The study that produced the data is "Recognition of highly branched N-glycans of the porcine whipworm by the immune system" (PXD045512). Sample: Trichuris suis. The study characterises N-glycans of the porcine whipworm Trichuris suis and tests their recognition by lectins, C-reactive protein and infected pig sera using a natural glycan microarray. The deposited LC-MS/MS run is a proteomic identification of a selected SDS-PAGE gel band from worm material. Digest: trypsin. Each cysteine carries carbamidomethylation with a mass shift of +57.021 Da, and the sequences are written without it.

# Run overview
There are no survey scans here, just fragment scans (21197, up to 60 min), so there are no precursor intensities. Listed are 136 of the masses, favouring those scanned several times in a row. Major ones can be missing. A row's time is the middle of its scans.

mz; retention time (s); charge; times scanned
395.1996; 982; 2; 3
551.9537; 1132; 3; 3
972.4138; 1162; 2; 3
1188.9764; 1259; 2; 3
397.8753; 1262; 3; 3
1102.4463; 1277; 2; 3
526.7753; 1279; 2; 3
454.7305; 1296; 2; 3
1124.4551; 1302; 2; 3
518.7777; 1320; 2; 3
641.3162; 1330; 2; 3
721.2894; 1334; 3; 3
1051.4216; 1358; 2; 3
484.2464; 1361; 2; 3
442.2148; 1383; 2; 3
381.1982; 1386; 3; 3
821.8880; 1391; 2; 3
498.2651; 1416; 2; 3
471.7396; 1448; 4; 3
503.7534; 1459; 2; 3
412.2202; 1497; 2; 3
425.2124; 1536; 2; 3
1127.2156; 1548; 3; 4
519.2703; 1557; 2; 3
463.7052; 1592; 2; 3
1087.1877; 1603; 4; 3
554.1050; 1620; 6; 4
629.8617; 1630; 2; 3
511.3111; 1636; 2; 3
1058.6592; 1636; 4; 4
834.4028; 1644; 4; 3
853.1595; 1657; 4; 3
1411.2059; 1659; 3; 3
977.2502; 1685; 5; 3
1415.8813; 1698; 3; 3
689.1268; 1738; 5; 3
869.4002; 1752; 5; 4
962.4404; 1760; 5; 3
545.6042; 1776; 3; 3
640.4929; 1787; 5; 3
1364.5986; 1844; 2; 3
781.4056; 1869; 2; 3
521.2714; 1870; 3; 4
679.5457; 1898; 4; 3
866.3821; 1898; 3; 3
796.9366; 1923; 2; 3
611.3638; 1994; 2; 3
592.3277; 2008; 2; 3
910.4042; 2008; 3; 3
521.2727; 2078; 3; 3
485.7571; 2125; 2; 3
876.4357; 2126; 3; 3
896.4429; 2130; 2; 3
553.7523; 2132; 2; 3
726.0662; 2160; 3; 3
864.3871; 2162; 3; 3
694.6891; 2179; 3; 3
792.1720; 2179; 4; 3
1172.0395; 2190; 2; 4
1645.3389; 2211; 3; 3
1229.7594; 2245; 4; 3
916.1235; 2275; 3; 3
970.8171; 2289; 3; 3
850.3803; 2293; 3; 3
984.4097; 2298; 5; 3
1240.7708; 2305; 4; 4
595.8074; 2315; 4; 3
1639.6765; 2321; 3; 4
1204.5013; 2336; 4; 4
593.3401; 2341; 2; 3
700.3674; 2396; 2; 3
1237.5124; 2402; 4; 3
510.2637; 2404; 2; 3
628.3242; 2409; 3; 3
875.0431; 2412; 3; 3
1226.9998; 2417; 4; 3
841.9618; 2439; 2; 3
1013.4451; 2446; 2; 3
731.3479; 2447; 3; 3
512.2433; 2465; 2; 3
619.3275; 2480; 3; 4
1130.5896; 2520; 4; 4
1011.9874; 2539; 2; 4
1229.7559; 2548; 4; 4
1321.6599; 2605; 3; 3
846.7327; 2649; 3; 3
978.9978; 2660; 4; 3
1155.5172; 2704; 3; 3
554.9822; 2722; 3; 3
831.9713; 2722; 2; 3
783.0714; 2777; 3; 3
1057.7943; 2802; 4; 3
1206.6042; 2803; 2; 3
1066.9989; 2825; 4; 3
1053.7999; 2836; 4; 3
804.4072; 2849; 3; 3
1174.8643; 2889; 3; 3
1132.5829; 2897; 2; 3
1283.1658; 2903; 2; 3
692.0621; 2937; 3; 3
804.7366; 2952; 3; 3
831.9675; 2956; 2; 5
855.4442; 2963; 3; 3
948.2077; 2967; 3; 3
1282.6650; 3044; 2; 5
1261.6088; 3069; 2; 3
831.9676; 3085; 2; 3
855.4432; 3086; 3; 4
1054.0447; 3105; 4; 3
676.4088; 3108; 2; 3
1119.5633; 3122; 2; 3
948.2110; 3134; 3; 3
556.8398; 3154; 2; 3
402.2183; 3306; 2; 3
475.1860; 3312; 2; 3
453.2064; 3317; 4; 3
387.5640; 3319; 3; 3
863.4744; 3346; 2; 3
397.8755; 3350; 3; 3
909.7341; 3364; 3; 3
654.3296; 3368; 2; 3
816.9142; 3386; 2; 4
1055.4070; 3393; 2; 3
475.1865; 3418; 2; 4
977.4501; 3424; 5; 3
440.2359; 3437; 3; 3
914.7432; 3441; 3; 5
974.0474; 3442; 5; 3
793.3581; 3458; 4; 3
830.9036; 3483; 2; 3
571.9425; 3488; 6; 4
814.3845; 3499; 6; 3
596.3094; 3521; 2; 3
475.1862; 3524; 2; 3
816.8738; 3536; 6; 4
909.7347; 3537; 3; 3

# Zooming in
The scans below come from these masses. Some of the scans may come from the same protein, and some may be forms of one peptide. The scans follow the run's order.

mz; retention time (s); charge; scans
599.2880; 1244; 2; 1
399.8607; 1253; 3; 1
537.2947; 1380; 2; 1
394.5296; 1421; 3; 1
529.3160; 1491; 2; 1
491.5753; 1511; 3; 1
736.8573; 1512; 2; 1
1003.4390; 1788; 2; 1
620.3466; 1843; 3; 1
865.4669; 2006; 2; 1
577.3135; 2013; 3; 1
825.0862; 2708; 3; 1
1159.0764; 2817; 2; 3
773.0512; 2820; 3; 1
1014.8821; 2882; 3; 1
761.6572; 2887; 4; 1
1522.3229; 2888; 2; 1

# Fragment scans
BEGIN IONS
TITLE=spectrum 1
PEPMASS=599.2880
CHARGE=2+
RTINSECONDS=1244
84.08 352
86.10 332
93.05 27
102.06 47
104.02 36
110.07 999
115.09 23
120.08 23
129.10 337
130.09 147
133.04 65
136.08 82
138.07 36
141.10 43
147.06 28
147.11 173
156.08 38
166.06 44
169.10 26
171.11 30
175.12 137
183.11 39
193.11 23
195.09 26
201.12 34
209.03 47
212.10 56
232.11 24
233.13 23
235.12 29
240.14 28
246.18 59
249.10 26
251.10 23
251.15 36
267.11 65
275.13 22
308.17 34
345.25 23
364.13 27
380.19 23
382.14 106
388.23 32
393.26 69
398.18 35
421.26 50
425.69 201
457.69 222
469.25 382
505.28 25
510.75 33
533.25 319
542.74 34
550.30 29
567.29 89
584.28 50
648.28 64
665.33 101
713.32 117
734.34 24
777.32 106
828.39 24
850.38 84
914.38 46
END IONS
Peak annotations: 175.12 -> y1; 533.25 -> y4; 648.28 -> y5; 777.32 -> y6; 914.38 -> y7; 457.69 -> y7²⁺; 542.74 -> y9²⁺; 171.11 -> b2; 421.26 -> b4; 550.30 -> b5; 665.33 -> b6; 469.25 -> y4-CH4SO; 584.28 -> y5-CH4SO; 713.32 -> y6-CH4SO; 850.38 -> y7-CH4SO; 425.69 -> y7-CH4SO²⁺; 510.75 -> y9-CH4SO²⁺; 393.26 -> a4; 567.29 -> prec-CH4SO²⁺; 249.10 -> int(HE-H2O); 251.15 -> int(IH); 267.11 -> int(HE); 308.17 -> int(GIH); 364.13 -> int(HED-H2O); 380.19 -> int(IHE); 382.14 -> int(HED); 86.10 -> L/I immonium; 102.06 -> E immonium; 110.07 -> H immonium
Shortlist:
* LGIHEDPM(ox)NR (confidence 99%)
From: Heat shock protein 90 (M513_04276, A0A085NQG7)

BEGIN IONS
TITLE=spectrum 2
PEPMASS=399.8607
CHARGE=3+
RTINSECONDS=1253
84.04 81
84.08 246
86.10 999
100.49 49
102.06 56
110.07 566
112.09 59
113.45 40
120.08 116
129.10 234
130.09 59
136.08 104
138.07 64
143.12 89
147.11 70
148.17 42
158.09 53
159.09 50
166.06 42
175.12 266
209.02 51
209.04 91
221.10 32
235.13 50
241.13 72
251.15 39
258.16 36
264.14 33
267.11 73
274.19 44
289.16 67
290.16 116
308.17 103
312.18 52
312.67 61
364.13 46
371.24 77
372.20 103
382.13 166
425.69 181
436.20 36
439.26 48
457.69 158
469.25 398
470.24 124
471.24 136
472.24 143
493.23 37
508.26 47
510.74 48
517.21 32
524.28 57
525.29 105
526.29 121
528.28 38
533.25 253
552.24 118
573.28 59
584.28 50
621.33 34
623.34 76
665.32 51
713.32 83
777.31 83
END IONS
Same neutral mass as scan 1, at another charge and at about the same time. Shared peaks include that scan's b6, y1, y4, y6 and y7²⁺.
Peak annotations: 175.12 -> y1; 289.16 -> y2; 436.20 -> y3; 533.25 -> y4; 777.31 -> y6; 457.69 -> y7²⁺; 665.32 -> b6; 158.09 -> y1-NH3; 372.20 -> y3-CH4SO; 469.25 -> y4-CH4SO; 584.28 -> y5-CH4SO; 713.32 -> y6-CH4SO; 425.69 -> y7-CH4SO²⁺; 143.12 -> a2; 308.17 -> int(GIH); 364.13 -> int(HED-H2O); 382.13 -> int(HED); 84.04 -> E-H2O immonium; 86.10 -> L/I immonium; 102.06 -> E immonium; 110.07 -> H immonium; 112.09 -> R-NH3 immonium
Shortlist:
* LGIHEDPM(ox)NR (confidence 99%)
From: Heat shock protein 90 (M513_04276, A0A085NQG7)

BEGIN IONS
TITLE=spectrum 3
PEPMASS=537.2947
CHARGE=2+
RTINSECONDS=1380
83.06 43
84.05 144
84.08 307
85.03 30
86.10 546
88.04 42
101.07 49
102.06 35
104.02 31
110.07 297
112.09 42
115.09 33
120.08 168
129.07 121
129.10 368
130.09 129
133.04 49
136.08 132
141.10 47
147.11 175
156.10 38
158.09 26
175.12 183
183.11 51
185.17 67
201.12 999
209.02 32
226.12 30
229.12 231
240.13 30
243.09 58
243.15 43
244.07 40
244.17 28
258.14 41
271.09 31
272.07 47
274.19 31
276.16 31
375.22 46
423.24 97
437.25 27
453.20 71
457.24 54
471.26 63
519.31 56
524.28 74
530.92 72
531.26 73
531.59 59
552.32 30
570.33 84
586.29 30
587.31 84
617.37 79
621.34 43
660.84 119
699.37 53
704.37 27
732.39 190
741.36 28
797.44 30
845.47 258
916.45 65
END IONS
Peak annotations: 147.11 -> y1; 276.16 -> y2; 375.22 -> y3; 617.37 -> y5; 732.39 -> y6; 845.47 -> y7; 423.24 -> y7²⁺; 229.12 -> b2; 699.37 -> b6; 129.10 -> y1-H2O; 130.09 -> y1-NH3; 258.14 -> y2-H2O; 88.04 -> a1; 201.12 -> a2; 243.15 -> int(NK); 457.24 -> int(DNKV); 471.26 -> int(LDNK); 84.05 -> E-H2O immonium; 84.08 -> K-NH3 immonium; 86.10 -> L/I immonium; 102.06 -> E immonium
Shortlist:
* DILDNKVEK (confidence 99%)
From: Heat shock protein 90 (M513_04276, A0A085NQG7)

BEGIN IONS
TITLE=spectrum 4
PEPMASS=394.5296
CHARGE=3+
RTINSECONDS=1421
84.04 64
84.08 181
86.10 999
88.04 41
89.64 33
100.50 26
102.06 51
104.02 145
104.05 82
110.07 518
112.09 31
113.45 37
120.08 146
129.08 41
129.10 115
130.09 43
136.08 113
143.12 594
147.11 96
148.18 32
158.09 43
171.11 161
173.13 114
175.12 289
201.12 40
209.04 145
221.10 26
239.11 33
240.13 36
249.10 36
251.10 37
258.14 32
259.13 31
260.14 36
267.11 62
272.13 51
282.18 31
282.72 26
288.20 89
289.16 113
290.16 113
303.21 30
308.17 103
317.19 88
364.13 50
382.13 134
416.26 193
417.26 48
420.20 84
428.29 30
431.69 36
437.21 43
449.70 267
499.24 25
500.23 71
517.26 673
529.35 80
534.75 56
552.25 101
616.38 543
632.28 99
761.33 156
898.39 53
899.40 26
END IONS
Compared with scan 2, the neutral mass is about 15.99 Da lighter. Shared peaks include that scan's y1 and y2. Shifted by that mass, divided by the ion's charge: that scan's y3 to 420.20, y4 to 517.26, y6 to 761.33, y7²⁺ to 449.70.
Peak annotations: 175.12 -> y1; 289.16 -> y2; 420.20 -> y3; 517.26 -> y4; 259.13 -> y4²⁺; 632.28 -> y5; 761.33 -> y6; 898.39 -> y7; 449.70 -> y7²⁺; 534.75 -> y9²⁺; 171.11 -> b2; 158.09 -> y1-NH3; 272.13 -> y2-NH3; 500.23 -> y4-NH3; 143.12 -> a2; 239.11 -> int(HE-CO); 249.10 -> int(HE-H2O); 267.11 -> int(HE); 308.17 -> int(GIH); 364.13 -> int(HED-H2O); 382.13 -> int(HED); 437.21 -> int(GIHE); 84.04 -> E-H2O immonium; 86.10 -> L/I immonium; 88.04 -> D immonium; 102.06 -> E immonium; 104.05 -> M immonium; 110.07 -> H immonium; 112.09 -> R-NH3 immonium
Shortlist:
* LGIHEDPMNR (confidence 99%)
From: Heat shock protein 90 (M513_04276, A0A085NQG7)

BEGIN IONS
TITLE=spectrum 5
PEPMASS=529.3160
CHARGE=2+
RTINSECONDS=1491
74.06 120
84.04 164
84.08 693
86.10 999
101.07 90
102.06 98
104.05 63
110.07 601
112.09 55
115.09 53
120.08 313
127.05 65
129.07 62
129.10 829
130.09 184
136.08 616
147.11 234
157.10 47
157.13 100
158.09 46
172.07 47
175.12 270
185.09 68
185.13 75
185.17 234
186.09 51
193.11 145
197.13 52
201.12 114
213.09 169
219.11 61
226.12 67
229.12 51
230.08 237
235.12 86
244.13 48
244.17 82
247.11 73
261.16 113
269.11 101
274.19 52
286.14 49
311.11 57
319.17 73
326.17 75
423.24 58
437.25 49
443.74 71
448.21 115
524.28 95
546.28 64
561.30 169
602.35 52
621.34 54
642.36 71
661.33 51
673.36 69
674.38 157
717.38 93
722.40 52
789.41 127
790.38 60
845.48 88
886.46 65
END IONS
Peak annotations: 147.11 -> y1; 261.16 -> y2; 602.35 -> y5; 717.38 -> y6; 845.48 -> y7; 423.24 -> y7²⁺; 129.10 -> y1-H2O; 130.09 -> y1-NH3; 244.13 -> y2-NH3; 185.17 -> a2; 84.08 -> K-NH3 immonium; 86.10 -> L/I immonium
Shortlist:
* VIKDILDNK (confidence 99%)
From: Heat shock protein 90 (M513_04276, A0A085NQG7)

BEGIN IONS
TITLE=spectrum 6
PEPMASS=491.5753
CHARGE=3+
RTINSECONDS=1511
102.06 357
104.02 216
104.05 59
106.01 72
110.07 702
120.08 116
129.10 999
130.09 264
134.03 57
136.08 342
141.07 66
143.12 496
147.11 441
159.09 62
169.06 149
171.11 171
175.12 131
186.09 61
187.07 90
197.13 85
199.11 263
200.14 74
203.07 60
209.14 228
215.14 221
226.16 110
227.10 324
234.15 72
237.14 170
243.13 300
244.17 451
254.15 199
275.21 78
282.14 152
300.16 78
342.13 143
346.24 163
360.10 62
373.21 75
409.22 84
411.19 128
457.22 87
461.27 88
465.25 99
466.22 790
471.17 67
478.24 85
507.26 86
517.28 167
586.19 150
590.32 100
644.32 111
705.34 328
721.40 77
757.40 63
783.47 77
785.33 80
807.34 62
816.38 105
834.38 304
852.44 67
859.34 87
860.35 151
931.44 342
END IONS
Peak annotations: 147.11 -> y1; 275.21 -> y2; 346.24 -> y3; 461.27 -> y4; 590.32 -> y5; 705.34 -> y6; 834.38 -> y7; 931.44 -> y8; 466.22 -> y8²⁺; 187.07 -> b2; 300.16 -> b3; 129.10 -> y1-H2O; 130.09 -> y1-NH3; 816.38 -> y7-H2O; 457.22 -> y8-H2O²⁺; 169.06 -> b2-H2O; 282.14 -> b3-H2O; 411.19 -> b4-H2O; 102.06 -> a1; 342.13 -> int(PED); 360.10 -> int(DED); 471.17 -> int(PEDE)
Shortlist:
* EGLELPEDEDAKK (confidence 99%)
From: Heat shock protein 90 (M513_04276, A0A085NQG7)

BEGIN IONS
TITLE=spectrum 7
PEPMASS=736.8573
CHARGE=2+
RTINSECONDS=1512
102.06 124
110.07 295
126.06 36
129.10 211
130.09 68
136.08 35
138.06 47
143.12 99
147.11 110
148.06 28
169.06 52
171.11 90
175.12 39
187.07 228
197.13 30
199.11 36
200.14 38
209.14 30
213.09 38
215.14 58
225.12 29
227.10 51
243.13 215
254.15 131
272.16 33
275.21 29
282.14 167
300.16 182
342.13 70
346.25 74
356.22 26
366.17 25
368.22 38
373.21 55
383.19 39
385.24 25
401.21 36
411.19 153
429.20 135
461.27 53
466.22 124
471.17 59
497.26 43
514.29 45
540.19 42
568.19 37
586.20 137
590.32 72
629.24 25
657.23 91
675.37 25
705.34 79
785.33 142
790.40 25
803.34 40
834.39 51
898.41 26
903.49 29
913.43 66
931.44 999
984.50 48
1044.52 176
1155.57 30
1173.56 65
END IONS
The same neutral mass as scan 6, in a different charge state and at about the same time. Recurring here: scan 6's y2, y3, y4, y5, y6, y7, y8 and y8²⁺.
Peak annotations: 147.11 -> y1; 275.21 -> y2; 346.25 -> y3; 461.27 -> y4; 590.32 -> y5; 705.34 -> y6; 834.39 -> y7; 931.44 -> y8; 466.22 -> y8²⁺; 1044.52 -> y9; 1173.56 -> y10; 187.07 -> b2; 300.16 -> b3; 429.20 -> b4; 129.10 -> y1-H2O; 130.09 -> y1-NH3; 913.43 -> y8-H2O; 169.06 -> b2-H2O; 282.14 -> b3-H2O; 411.19 -> b4-H2O; 102.06 -> a1; 272.16 -> a3; 401.21 -> a4; 143.12 -> int(GL-CO); 171.11 -> int(GL); 199.11 -> int(PE-CO); 200.14 -> int(AK); 215.14 -> int(LE-CO); 225.12 -> int(LE-H2O); 227.10 -> int(PE); 243.13 -> int(LE); 342.13 -> int(PED); 356.22 -> int(LEL); 471.17 -> int(PEDE); 586.20 -> int(PEDED); 657.23 -> int(PEDEDA)
Shortlist:
* EGLELPEDEDAKK (confidence 99%)
From: Heat shock protein 90 (M513_04276, A0A085NQG7)

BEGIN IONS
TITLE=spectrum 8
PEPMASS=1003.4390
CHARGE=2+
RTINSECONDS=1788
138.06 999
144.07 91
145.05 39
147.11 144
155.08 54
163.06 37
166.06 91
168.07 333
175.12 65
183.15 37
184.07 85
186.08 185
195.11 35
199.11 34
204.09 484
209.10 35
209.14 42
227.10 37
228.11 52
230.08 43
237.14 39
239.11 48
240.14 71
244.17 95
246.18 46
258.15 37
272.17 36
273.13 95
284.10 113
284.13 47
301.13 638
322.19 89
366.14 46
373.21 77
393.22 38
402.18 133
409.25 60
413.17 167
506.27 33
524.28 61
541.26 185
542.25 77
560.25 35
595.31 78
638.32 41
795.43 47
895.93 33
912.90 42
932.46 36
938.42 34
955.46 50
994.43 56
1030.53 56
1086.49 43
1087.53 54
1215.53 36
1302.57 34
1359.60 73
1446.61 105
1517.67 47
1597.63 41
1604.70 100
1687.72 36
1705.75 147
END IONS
Peak annotations: 147.11 -> y1; 246.18 -> y2; 409.25 -> y3; 524.28 -> y4; 595.31 -> y5; 795.43 -> y7; 955.46 -> y8; 1086.49 -> y9; 1215.53 -> y10; 1302.57 -> y11; 1359.60 -> y12; 1446.61 -> y13; 1517.67 -> y14; 1604.70 -> y15; 1705.75 -> y16; 301.13 -> b2; 402.18 -> b3; 560.25 -> b5; 1597.63 -> b15; 938.42 -> y8-NH3; 912.90 -> y17-H2O²⁺; 273.13 -> a2; 994.43 -> prec-H2O²⁺
Shortlist:
* YHTSASGSEMCSLADYVK (confidence 99%)
From: Heat shock protein 90 (M513_04276, A0A085NQG7)

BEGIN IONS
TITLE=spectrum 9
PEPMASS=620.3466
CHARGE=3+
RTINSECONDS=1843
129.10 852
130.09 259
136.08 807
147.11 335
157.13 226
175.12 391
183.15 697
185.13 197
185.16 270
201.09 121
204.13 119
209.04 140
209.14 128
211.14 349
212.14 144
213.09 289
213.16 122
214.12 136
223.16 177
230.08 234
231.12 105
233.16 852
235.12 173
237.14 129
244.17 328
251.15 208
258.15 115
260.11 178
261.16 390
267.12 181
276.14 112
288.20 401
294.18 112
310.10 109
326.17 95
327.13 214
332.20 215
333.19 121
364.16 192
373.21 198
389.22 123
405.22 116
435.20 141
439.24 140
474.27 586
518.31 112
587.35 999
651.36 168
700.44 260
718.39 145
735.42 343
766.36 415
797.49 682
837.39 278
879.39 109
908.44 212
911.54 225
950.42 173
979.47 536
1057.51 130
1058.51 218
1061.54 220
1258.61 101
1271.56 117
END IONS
Peak annotations: 175.12 -> y1; 288.20 -> y2; 474.27 -> y4; 587.35 -> y5; 294.18 -> y5²⁺; 700.44 -> y6; 797.49 -> y7; 911.54 -> y8; 735.42 -> b6; 1061.54 -> b9; 718.39 -> b6-NH3; 327.13 -> int(NPD)
Shortlist:
* KHLEINPDNPIIGELR via the M+1 peak (confidence 99%)
From: Heat shock protein 90 (M513_04276, A0A085NQG7)

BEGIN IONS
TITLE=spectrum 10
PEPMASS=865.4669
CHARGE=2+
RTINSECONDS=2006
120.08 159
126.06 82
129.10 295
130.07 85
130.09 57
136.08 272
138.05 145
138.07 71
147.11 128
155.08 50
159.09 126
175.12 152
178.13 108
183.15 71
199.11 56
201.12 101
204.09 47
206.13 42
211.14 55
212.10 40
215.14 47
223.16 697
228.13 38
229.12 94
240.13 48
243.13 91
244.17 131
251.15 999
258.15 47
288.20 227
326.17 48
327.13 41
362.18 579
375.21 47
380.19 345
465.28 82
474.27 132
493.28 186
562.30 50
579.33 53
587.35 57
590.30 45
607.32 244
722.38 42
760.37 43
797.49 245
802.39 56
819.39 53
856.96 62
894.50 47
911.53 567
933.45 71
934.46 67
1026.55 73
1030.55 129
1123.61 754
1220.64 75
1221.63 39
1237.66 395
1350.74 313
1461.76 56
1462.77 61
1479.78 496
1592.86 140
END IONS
Peak annotations: 175.12 -> y1; 288.20 -> y2; 474.27 -> y4; 587.35 -> y5; 797.49 -> y7; 911.53 -> y8; 1026.55 -> y9; 1123.61 -> y10; 1237.66 -> y11; 1350.74 -> y12; 1479.78 -> y13; 1592.86 -> y14; 251.15 -> b2; 380.19 -> b3; 493.28 -> b4; 607.32 -> b5; 819.39 -> b7; 933.45 -> b8; 894.50 -> y8-NH3; 1461.76 -> y13-H2O; 1462.77 -> y13-NH3; 362.18 -> b3-H2O; 590.30 -> b5-NH3; 223.16 -> a2; 465.28 -> a4; 579.33 -> a5; 856.96 -> prec-NH3²⁺; 183.15 -> int(PI-CO); 211.14 -> int(PI); 212.10 -> int(NP); 215.14 -> int(LE-CO); 228.13 -> int(IN); 243.13 -> int(LE); 327.13 -> int(NPD)
Shortlist:
* HLEINPDNPIIGELR (confidence 99%)
From: Heat shock protein 90 (M513_04276, A0A085NQG7)

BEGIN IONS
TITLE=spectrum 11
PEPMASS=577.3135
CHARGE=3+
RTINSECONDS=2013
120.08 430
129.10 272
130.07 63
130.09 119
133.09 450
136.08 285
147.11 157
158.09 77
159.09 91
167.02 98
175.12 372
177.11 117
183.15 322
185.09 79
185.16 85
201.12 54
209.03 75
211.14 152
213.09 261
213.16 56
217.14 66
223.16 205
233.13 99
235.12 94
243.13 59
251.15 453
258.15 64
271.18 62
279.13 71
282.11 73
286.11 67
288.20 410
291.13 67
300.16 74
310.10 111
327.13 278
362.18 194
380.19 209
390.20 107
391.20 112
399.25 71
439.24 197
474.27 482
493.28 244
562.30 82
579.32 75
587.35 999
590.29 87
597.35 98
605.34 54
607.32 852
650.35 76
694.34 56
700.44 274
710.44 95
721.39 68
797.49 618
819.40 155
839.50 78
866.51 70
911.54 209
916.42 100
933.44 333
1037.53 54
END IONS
The same neutral mass as scan 10, at another charge and at about the same time. The peaks in common include scan 10's b7, b8, y1, y2, y4, y5, y7 and y8.
Peak annotations: 175.12 -> y1; 288.20 -> y2; 474.27 -> y4; 587.35 -> y5; 700.44 -> y6; 797.49 -> y7; 399.25 -> y7²⁺; 911.54 -> y8; 251.15 -> b2; 380.19 -> b3; 493.28 -> b4; 607.32 -> b5; 819.40 -> b7; 933.44 -> b8; 158.09 -> y1-NH3; 271.18 -> y2-NH3; 362.18 -> b3-H2O; 590.29 -> b5-NH3; 916.42 -> b8-NH3; 223.16 -> a2; 579.32 -> a5; 183.15 -> int(PI-CO); 185.09 -> int(PD-CO); 211.14 -> int(PI); 213.09 -> int(PD); 243.13 -> int(LE); 300.16 -> int(IGE); 327.13 -> int(NPD); 650.35 -> int(PDNPII)
Shortlist:
* HLEINPDNPIIGELR (confidence 99%)
From: Heat shock protein 90 (M513_04276, A0A085NQG7)

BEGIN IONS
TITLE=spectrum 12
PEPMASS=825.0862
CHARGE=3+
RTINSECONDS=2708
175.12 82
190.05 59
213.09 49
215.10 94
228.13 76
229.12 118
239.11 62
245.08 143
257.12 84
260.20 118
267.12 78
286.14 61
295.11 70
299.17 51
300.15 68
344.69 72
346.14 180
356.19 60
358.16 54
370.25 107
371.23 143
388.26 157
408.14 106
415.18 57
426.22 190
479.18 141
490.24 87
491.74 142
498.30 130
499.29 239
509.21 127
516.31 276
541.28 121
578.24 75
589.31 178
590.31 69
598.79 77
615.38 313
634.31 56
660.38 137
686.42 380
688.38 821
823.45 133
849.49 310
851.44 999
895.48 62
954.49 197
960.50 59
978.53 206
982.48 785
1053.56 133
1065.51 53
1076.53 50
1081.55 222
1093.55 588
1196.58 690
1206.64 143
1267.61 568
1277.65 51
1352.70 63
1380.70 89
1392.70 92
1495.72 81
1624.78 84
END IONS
Peak annotations: 260.20 -> y2; 388.26 -> y3; 516.31 -> y4; 615.38 -> y5; 686.42 -> y6; 849.49 -> y7; 978.53 -> y8; 1093.55 -> y9; 1206.64 -> y10; 1392.70 -> y12; 490.24 -> b4; 589.31 -> b5; 688.38 -> b6; 344.69 -> b6²⁺; 851.44 -> b7; 426.22 -> b7²⁺; 982.48 -> b8; 491.74 -> b8²⁺; 1081.55 -> b9; 541.28 -> b9²⁺; 1196.58 -> b10; 598.79 -> b10²⁺; 1267.61 -> b11; 634.31 -> b11²⁺; 1380.70 -> b12; 1495.72 -> b13; 1624.78 -> b14; 371.23 -> y3-NH3; 498.30 -> y4-H2O; 499.29 -> y4-NH3; 1076.53 -> y9-NH3; 660.38 -> a6; 823.45 -> a7; 954.49 -> a8; 1053.56 -> a9; 1352.70 -> a12; 215.10 -> int(VD); 228.13 -> int(VQ); 229.12 -> int(EV); 245.08 -> int(DE); 257.12 -> int(QQ); 267.12 -> int(YM-CO); 286.14 -> int(VDA); 295.11 -> int(YM); 299.17 -> int(AVQ); 300.15 -> int(DAI); 346.14 -> int(MVD); 356.19 -> int(VQQ); 358.16 -> int(IDE); 408.14 -> int(DEY); 415.18 -> int(DAID); 479.18 -> int(DEYA); 509.21 -> int(YMVD)
Shortlist:
* RGFEVVYMVDAIDEYAVQQLK (confidence 99%)
From: Heat shock protein 90 (M513_04276, A0A085NQG7)

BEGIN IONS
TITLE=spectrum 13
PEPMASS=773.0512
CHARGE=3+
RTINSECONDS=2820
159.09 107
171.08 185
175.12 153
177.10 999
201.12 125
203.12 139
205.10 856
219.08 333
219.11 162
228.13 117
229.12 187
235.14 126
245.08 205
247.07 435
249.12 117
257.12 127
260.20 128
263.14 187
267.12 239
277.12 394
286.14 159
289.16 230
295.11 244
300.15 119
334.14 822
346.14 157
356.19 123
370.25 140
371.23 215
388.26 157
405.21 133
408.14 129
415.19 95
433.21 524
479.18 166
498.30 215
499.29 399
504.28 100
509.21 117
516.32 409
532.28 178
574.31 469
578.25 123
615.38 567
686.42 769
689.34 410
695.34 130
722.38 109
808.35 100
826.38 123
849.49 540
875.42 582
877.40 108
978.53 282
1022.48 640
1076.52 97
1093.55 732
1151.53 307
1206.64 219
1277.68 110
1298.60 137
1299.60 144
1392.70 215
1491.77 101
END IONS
Against scan 12, the neutral mass is about 156.11 Da lighter. Shared peaks include scan 12's y4, y5, y6, y7, y8, y9, y10 and y12. Shifted by that mass: scan 12's b4 to 334.14 (b3 here), b5 to 433.21 (b4 here), b6 to 532.28 (b5 here), b7 to 695.34 (b6 here), b8 to 826.38 (b7 here).
Peak annotations: 260.20 -> y2; 388.26 -> y3; 516.32 -> y4; 615.38 -> y5; 686.42 -> y6; 849.49 -> y7; 978.53 -> y8; 1093.55 -> y9; 1206.64 -> y10; 1277.68 -> y11; 1392.70 -> y12; 1491.77 -> y13; 205.10 -> b2; 334.14 -> b3; 433.21 -> b4; 532.28 -> b5; 695.34 -> b6; 826.38 -> b7; 371.23 -> y3-NH3; 498.30 -> y4-H2O; 499.29 -> y4-NH3; 1076.52 -> y9-NH3; 177.10 -> a2; 405.21 -> a4; 504.28 -> a5; 201.12 -> int(EV-CO); 228.13 -> int(VQ); 229.12 -> int(EV); 235.14 -> int(VY-CO); 245.08 -> int(DE); 249.12 -> int(FE-CO); 257.12 -> int(QQ); 263.14 -> int(VY); 267.12 -> int(YM-CO); 277.12 -> int(FE); 286.14 -> int(VDA); 295.11 -> int(YM); 300.15 -> int(DAI); 346.14 -> int(MVD); 356.19 -> int(VQQ); 408.14 -> int(DEY); 479.18 -> int(DEYA)
Shortlist:
* GFEVVYMVDAIDEYAVQQLK (confidence 99%)
From: Heat shock protein 90 (M513_04276, A0A085NQG7)

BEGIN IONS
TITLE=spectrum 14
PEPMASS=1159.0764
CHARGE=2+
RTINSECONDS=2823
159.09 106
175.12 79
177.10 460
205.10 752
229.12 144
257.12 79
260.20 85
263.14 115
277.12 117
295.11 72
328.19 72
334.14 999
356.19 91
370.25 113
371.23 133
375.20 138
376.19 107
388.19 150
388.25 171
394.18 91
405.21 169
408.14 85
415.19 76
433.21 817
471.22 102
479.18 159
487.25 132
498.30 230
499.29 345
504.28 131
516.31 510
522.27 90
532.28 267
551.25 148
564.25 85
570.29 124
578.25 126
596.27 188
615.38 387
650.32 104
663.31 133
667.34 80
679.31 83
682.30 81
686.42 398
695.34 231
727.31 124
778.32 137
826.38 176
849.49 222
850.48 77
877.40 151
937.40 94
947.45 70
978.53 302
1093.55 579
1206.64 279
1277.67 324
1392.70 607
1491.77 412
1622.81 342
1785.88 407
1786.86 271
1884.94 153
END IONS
The same neutral mass as scan 13, at another charge and at about the same time. Shared peaks include scan 13's y6, y7, y8, y9, y10, y11, y12 and y13.
Peak annotations: 260.20 -> y2; 388.25 -> y3; 516.31 -> y4; 615.38 -> y5; 686.42 -> y6; 849.49 -> y7; 978.53 -> y8; 1093.55 -> y9; 1206.64 -> y10; 1277.67 -> y11; 1392.70 -> y12; 1491.77 -> y13; 1622.81 -> y14; 1785.88 -> y15; 1884.94 -> y16; 205.10 -> b2; 334.14 -> b3; 433.21 -> b4; 532.28 -> b5; 695.34 -> b6; 826.38 -> b7; 370.25 -> y3-H2O; 371.23 -> y3-NH3; 498.30 -> y4-H2O; 499.29 -> y4-NH3; 415.19 -> b4-H2O; 177.10 -> a2; 405.21 -> a4; 504.28 -> a5; 667.34 -> a6; 229.12 -> int(EV); 257.12 -> int(QQ); 263.14 -> int(VY); 277.12 -> int(FE); 295.11 -> int(YM); 328.19 -> int(EVV); 356.19 -> int(VQQ); 376.19 -> int(FEV); 394.18 -> int(VYM); 408.14 -> int(DEY); 479.18 -> int(DEYA)
Shortlist:
* GFEVVYMVDAIDEYAVQQLK (confidence 99%)
From: Heat shock protein 90 (M513_04276, A0A085NQG7)

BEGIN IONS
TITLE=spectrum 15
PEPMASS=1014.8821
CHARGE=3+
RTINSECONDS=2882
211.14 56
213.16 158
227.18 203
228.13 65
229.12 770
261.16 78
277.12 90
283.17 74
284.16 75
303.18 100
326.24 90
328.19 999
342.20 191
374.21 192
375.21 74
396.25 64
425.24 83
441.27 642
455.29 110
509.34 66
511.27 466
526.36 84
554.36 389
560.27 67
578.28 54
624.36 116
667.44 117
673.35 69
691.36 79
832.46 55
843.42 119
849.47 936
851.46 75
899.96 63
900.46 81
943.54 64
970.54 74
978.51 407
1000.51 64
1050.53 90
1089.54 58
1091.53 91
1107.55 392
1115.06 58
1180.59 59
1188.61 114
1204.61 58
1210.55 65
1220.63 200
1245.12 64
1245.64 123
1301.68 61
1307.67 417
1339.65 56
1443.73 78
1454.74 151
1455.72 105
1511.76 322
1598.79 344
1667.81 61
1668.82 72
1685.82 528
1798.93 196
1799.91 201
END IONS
Peak annotations: 303.18 -> y2; 374.21 -> y3; 511.27 -> y4; 624.36 -> y5; 849.47 -> y7; 425.24 -> y7²⁺; 978.51 -> y8; 1107.55 -> y9; 1220.63 -> y10; 1307.67 -> y11; 1454.74 -> y12; 1511.76 -> y13; 1598.79 -> y14; 1685.82 -> y15; 843.42 -> y15²⁺; 1798.93 -> y16; 899.96 -> y16²⁺; 1050.53 -> y19²⁺; 1115.06 -> y20²⁺; 1188.61 -> y21²⁺; 1245.12 -> y22²⁺; 1301.68 -> y23²⁺; 229.12 -> b2; 328.19 -> b3; 441.27 -> b4; 554.36 -> b5; 667.44 -> b6; 1089.54 -> y9-H2O; 1667.81 -> y15-H2O; 1668.82 -> y15-NH3; 526.36 -> a5; 213.16 -> int(LV); 227.18 -> int(IL); 261.16 -> int(LF); 277.12 -> int(FE); 326.24 -> int(LVI); 900.46 -> y16²⁺ 13C
Shortlist:
* DLVILLFETSLLSSGFSLEEPQIHAQR (confidence 90%)
From: Heat shock protein 90 (M513_04276, A0A085NQG7)

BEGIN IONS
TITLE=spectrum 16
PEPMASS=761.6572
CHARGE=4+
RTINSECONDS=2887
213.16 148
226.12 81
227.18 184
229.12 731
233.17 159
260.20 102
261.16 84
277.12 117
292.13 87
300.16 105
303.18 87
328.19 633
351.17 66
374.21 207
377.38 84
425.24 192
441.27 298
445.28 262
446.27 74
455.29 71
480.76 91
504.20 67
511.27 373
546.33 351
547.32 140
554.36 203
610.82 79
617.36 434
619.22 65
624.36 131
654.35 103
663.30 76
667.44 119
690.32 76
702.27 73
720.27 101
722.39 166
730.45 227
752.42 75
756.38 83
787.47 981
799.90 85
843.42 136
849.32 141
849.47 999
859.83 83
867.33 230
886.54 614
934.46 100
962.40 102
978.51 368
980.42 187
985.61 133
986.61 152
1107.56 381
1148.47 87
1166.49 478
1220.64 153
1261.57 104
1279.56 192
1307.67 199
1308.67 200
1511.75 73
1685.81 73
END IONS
Peak annotations: 303.18 -> y2; 374.21 -> y3; 511.27 -> y4; 624.36 -> y5; 752.42 -> y6; 849.47 -> y7; 425.24 -> y7²⁺; 978.51 -> y8; 1107.56 -> y9; 1220.64 -> y10; 610.82 -> y10²⁺; 1307.67 -> y11; 654.35 -> y11²⁺; 1511.75 -> y13; 756.38 -> y13²⁺; 799.90 -> y14²⁺; 1685.81 -> y15; 843.42 -> y15²⁺; 229.12 -> b2; 328.19 -> b3; 441.27 -> b4; 554.36 -> b5; 667.44 -> b6; 480.76 -> y8-H2O²⁺; 213.16 -> int(LV); 226.12 -> int(PQ); 227.18 -> int(IL); 233.17 -> int(LF-CO); 261.16 -> int(LF); 277.12 -> int(FE); 292.13 -> int(SGF); 1308.67 -> y11 13C
Shortlist:
* DLVILLFETSLLSSGFSLEEPQIHAQR via the M+1 peak (confidence 99%)
From: Heat shock protein 90 (M513_04276, A0A085NQG7)

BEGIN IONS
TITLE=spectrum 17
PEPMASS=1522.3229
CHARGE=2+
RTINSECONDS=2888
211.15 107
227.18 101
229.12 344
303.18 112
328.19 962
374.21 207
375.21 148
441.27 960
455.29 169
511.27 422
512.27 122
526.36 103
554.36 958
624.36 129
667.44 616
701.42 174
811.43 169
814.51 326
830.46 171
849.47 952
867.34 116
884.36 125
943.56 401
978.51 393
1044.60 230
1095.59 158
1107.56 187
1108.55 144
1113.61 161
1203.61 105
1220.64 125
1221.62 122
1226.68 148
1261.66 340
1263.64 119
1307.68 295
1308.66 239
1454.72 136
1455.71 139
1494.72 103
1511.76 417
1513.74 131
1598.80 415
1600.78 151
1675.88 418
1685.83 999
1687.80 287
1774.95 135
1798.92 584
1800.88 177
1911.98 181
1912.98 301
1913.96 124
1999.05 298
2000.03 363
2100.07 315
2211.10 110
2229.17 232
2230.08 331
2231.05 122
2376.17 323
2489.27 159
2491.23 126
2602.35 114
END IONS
Peak annotations: 303.18 -> y2; 374.21 -> y3; 511.27 -> y4; 624.36 -> y5; 849.47 -> y7; 978.51 -> y8; 1107.56 -> y9; 1220.64 -> y10; 1307.68 -> y11; 1454.72 -> y12; 1511.76 -> y13; 1598.80 -> y14; 1685.83 -> y15; 1798.92 -> y16; 1911.98 -> y17; 1999.05 -> y18; 2100.07 -> y19; 2376.17 -> y21; 2489.27 -> y22; 2602.35 -> y23; 229.12 -> b2; 328.19 -> b3; 441.27 -> b4; 554.36 -> b5; 667.44 -> b6; 814.51 -> b7; 943.56 -> b8; 1044.60 -> b9; 1203.61 -> y10-NH3; 1494.72 -> y13-NH3; 2211.10 -> y20-H2O; 1113.61 -> b10-H2O; 526.36 -> a5; 227.18 -> int(IL); 1912.98 -> y17 13C
Shortlist:
* DLVILLFETSLLSSGFSLEEPQIHAQR via the M+1 peak (confidence 99%)
From: Heat shock protein 90 (M513_04276, A0A085NQG7)

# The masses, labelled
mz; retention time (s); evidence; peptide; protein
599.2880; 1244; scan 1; LGIHEDPM(ox)NR; Heat shock protein 90 (A0A085NQG7)
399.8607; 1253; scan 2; LGIHEDPM(ox)NR; Heat shock protein 90 (A0A085NQG7)
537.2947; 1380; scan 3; DILDNKVEK; Heat shock protein 90 (A0A085NQG7)
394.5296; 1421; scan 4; LGIHEDPMNR; Heat shock protein 90 (A0A085NQG7)
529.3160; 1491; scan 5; VIKDILDNK; Heat shock protein 90 (A0A085NQG7)
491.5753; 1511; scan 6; EGLELPEDEDAKK; Heat shock protein 90 (A0A085NQG7)
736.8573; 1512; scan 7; EGLELPEDEDAKK; Heat shock protein 90 (A0A085NQG7)
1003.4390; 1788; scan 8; YHTSASGSEMCSLADYVK; Heat shock protein 90 (A0A085NQG7)
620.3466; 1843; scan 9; KHLEINPDNPIIGELR via the M+1 peak; Heat shock protein 90 (A0A085NQG7)
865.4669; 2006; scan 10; HLEINPDNPIIGELR; Heat shock protein 90 (A0A085NQG7)
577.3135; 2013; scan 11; HLEINPDNPIIGELR; Heat shock protein 90 (A0A085NQG7)
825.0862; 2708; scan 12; RGFEVVYMVDAIDEYAVQQLK; Heat shock protein 90 (A0A085NQG7)
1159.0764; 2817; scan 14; GFEVVYMVDAIDEYAVQQLK; Heat shock protein 90 (A0A085NQG7)
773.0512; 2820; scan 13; GFEVVYMVDAIDEYAVQQLK; Heat shock protein 90 (A0A085NQG7)
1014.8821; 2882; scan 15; DLVILLFETSLLSSGFSLEEPQIHAQR; Heat shock protein 90 (A0A085NQG7)
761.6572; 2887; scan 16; DLVILLFETSLLSSGFSLEEPQIHAQR via the M+1 peak; Heat shock protein 90 (A0A085NQG7)
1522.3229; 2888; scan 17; DLVILLFETSLLSSGFSLEEPQIHAQR via the M+1 peak; Heat shock protein 90 (A0A085NQG7)

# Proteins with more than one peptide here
- Scans 1, 2, 3, 4, 5, 6, 7, 8, 9, 10, 11, 12, 13, 14, 15, 16 and 17: 10 peptides of Heat shock protein 90 (M513_04276, A0A085NQG7). These scans cover residues 440-449, 458-475, 507-527, 540-552, 567-578, 625-640 and 654-680 of its 726 residues.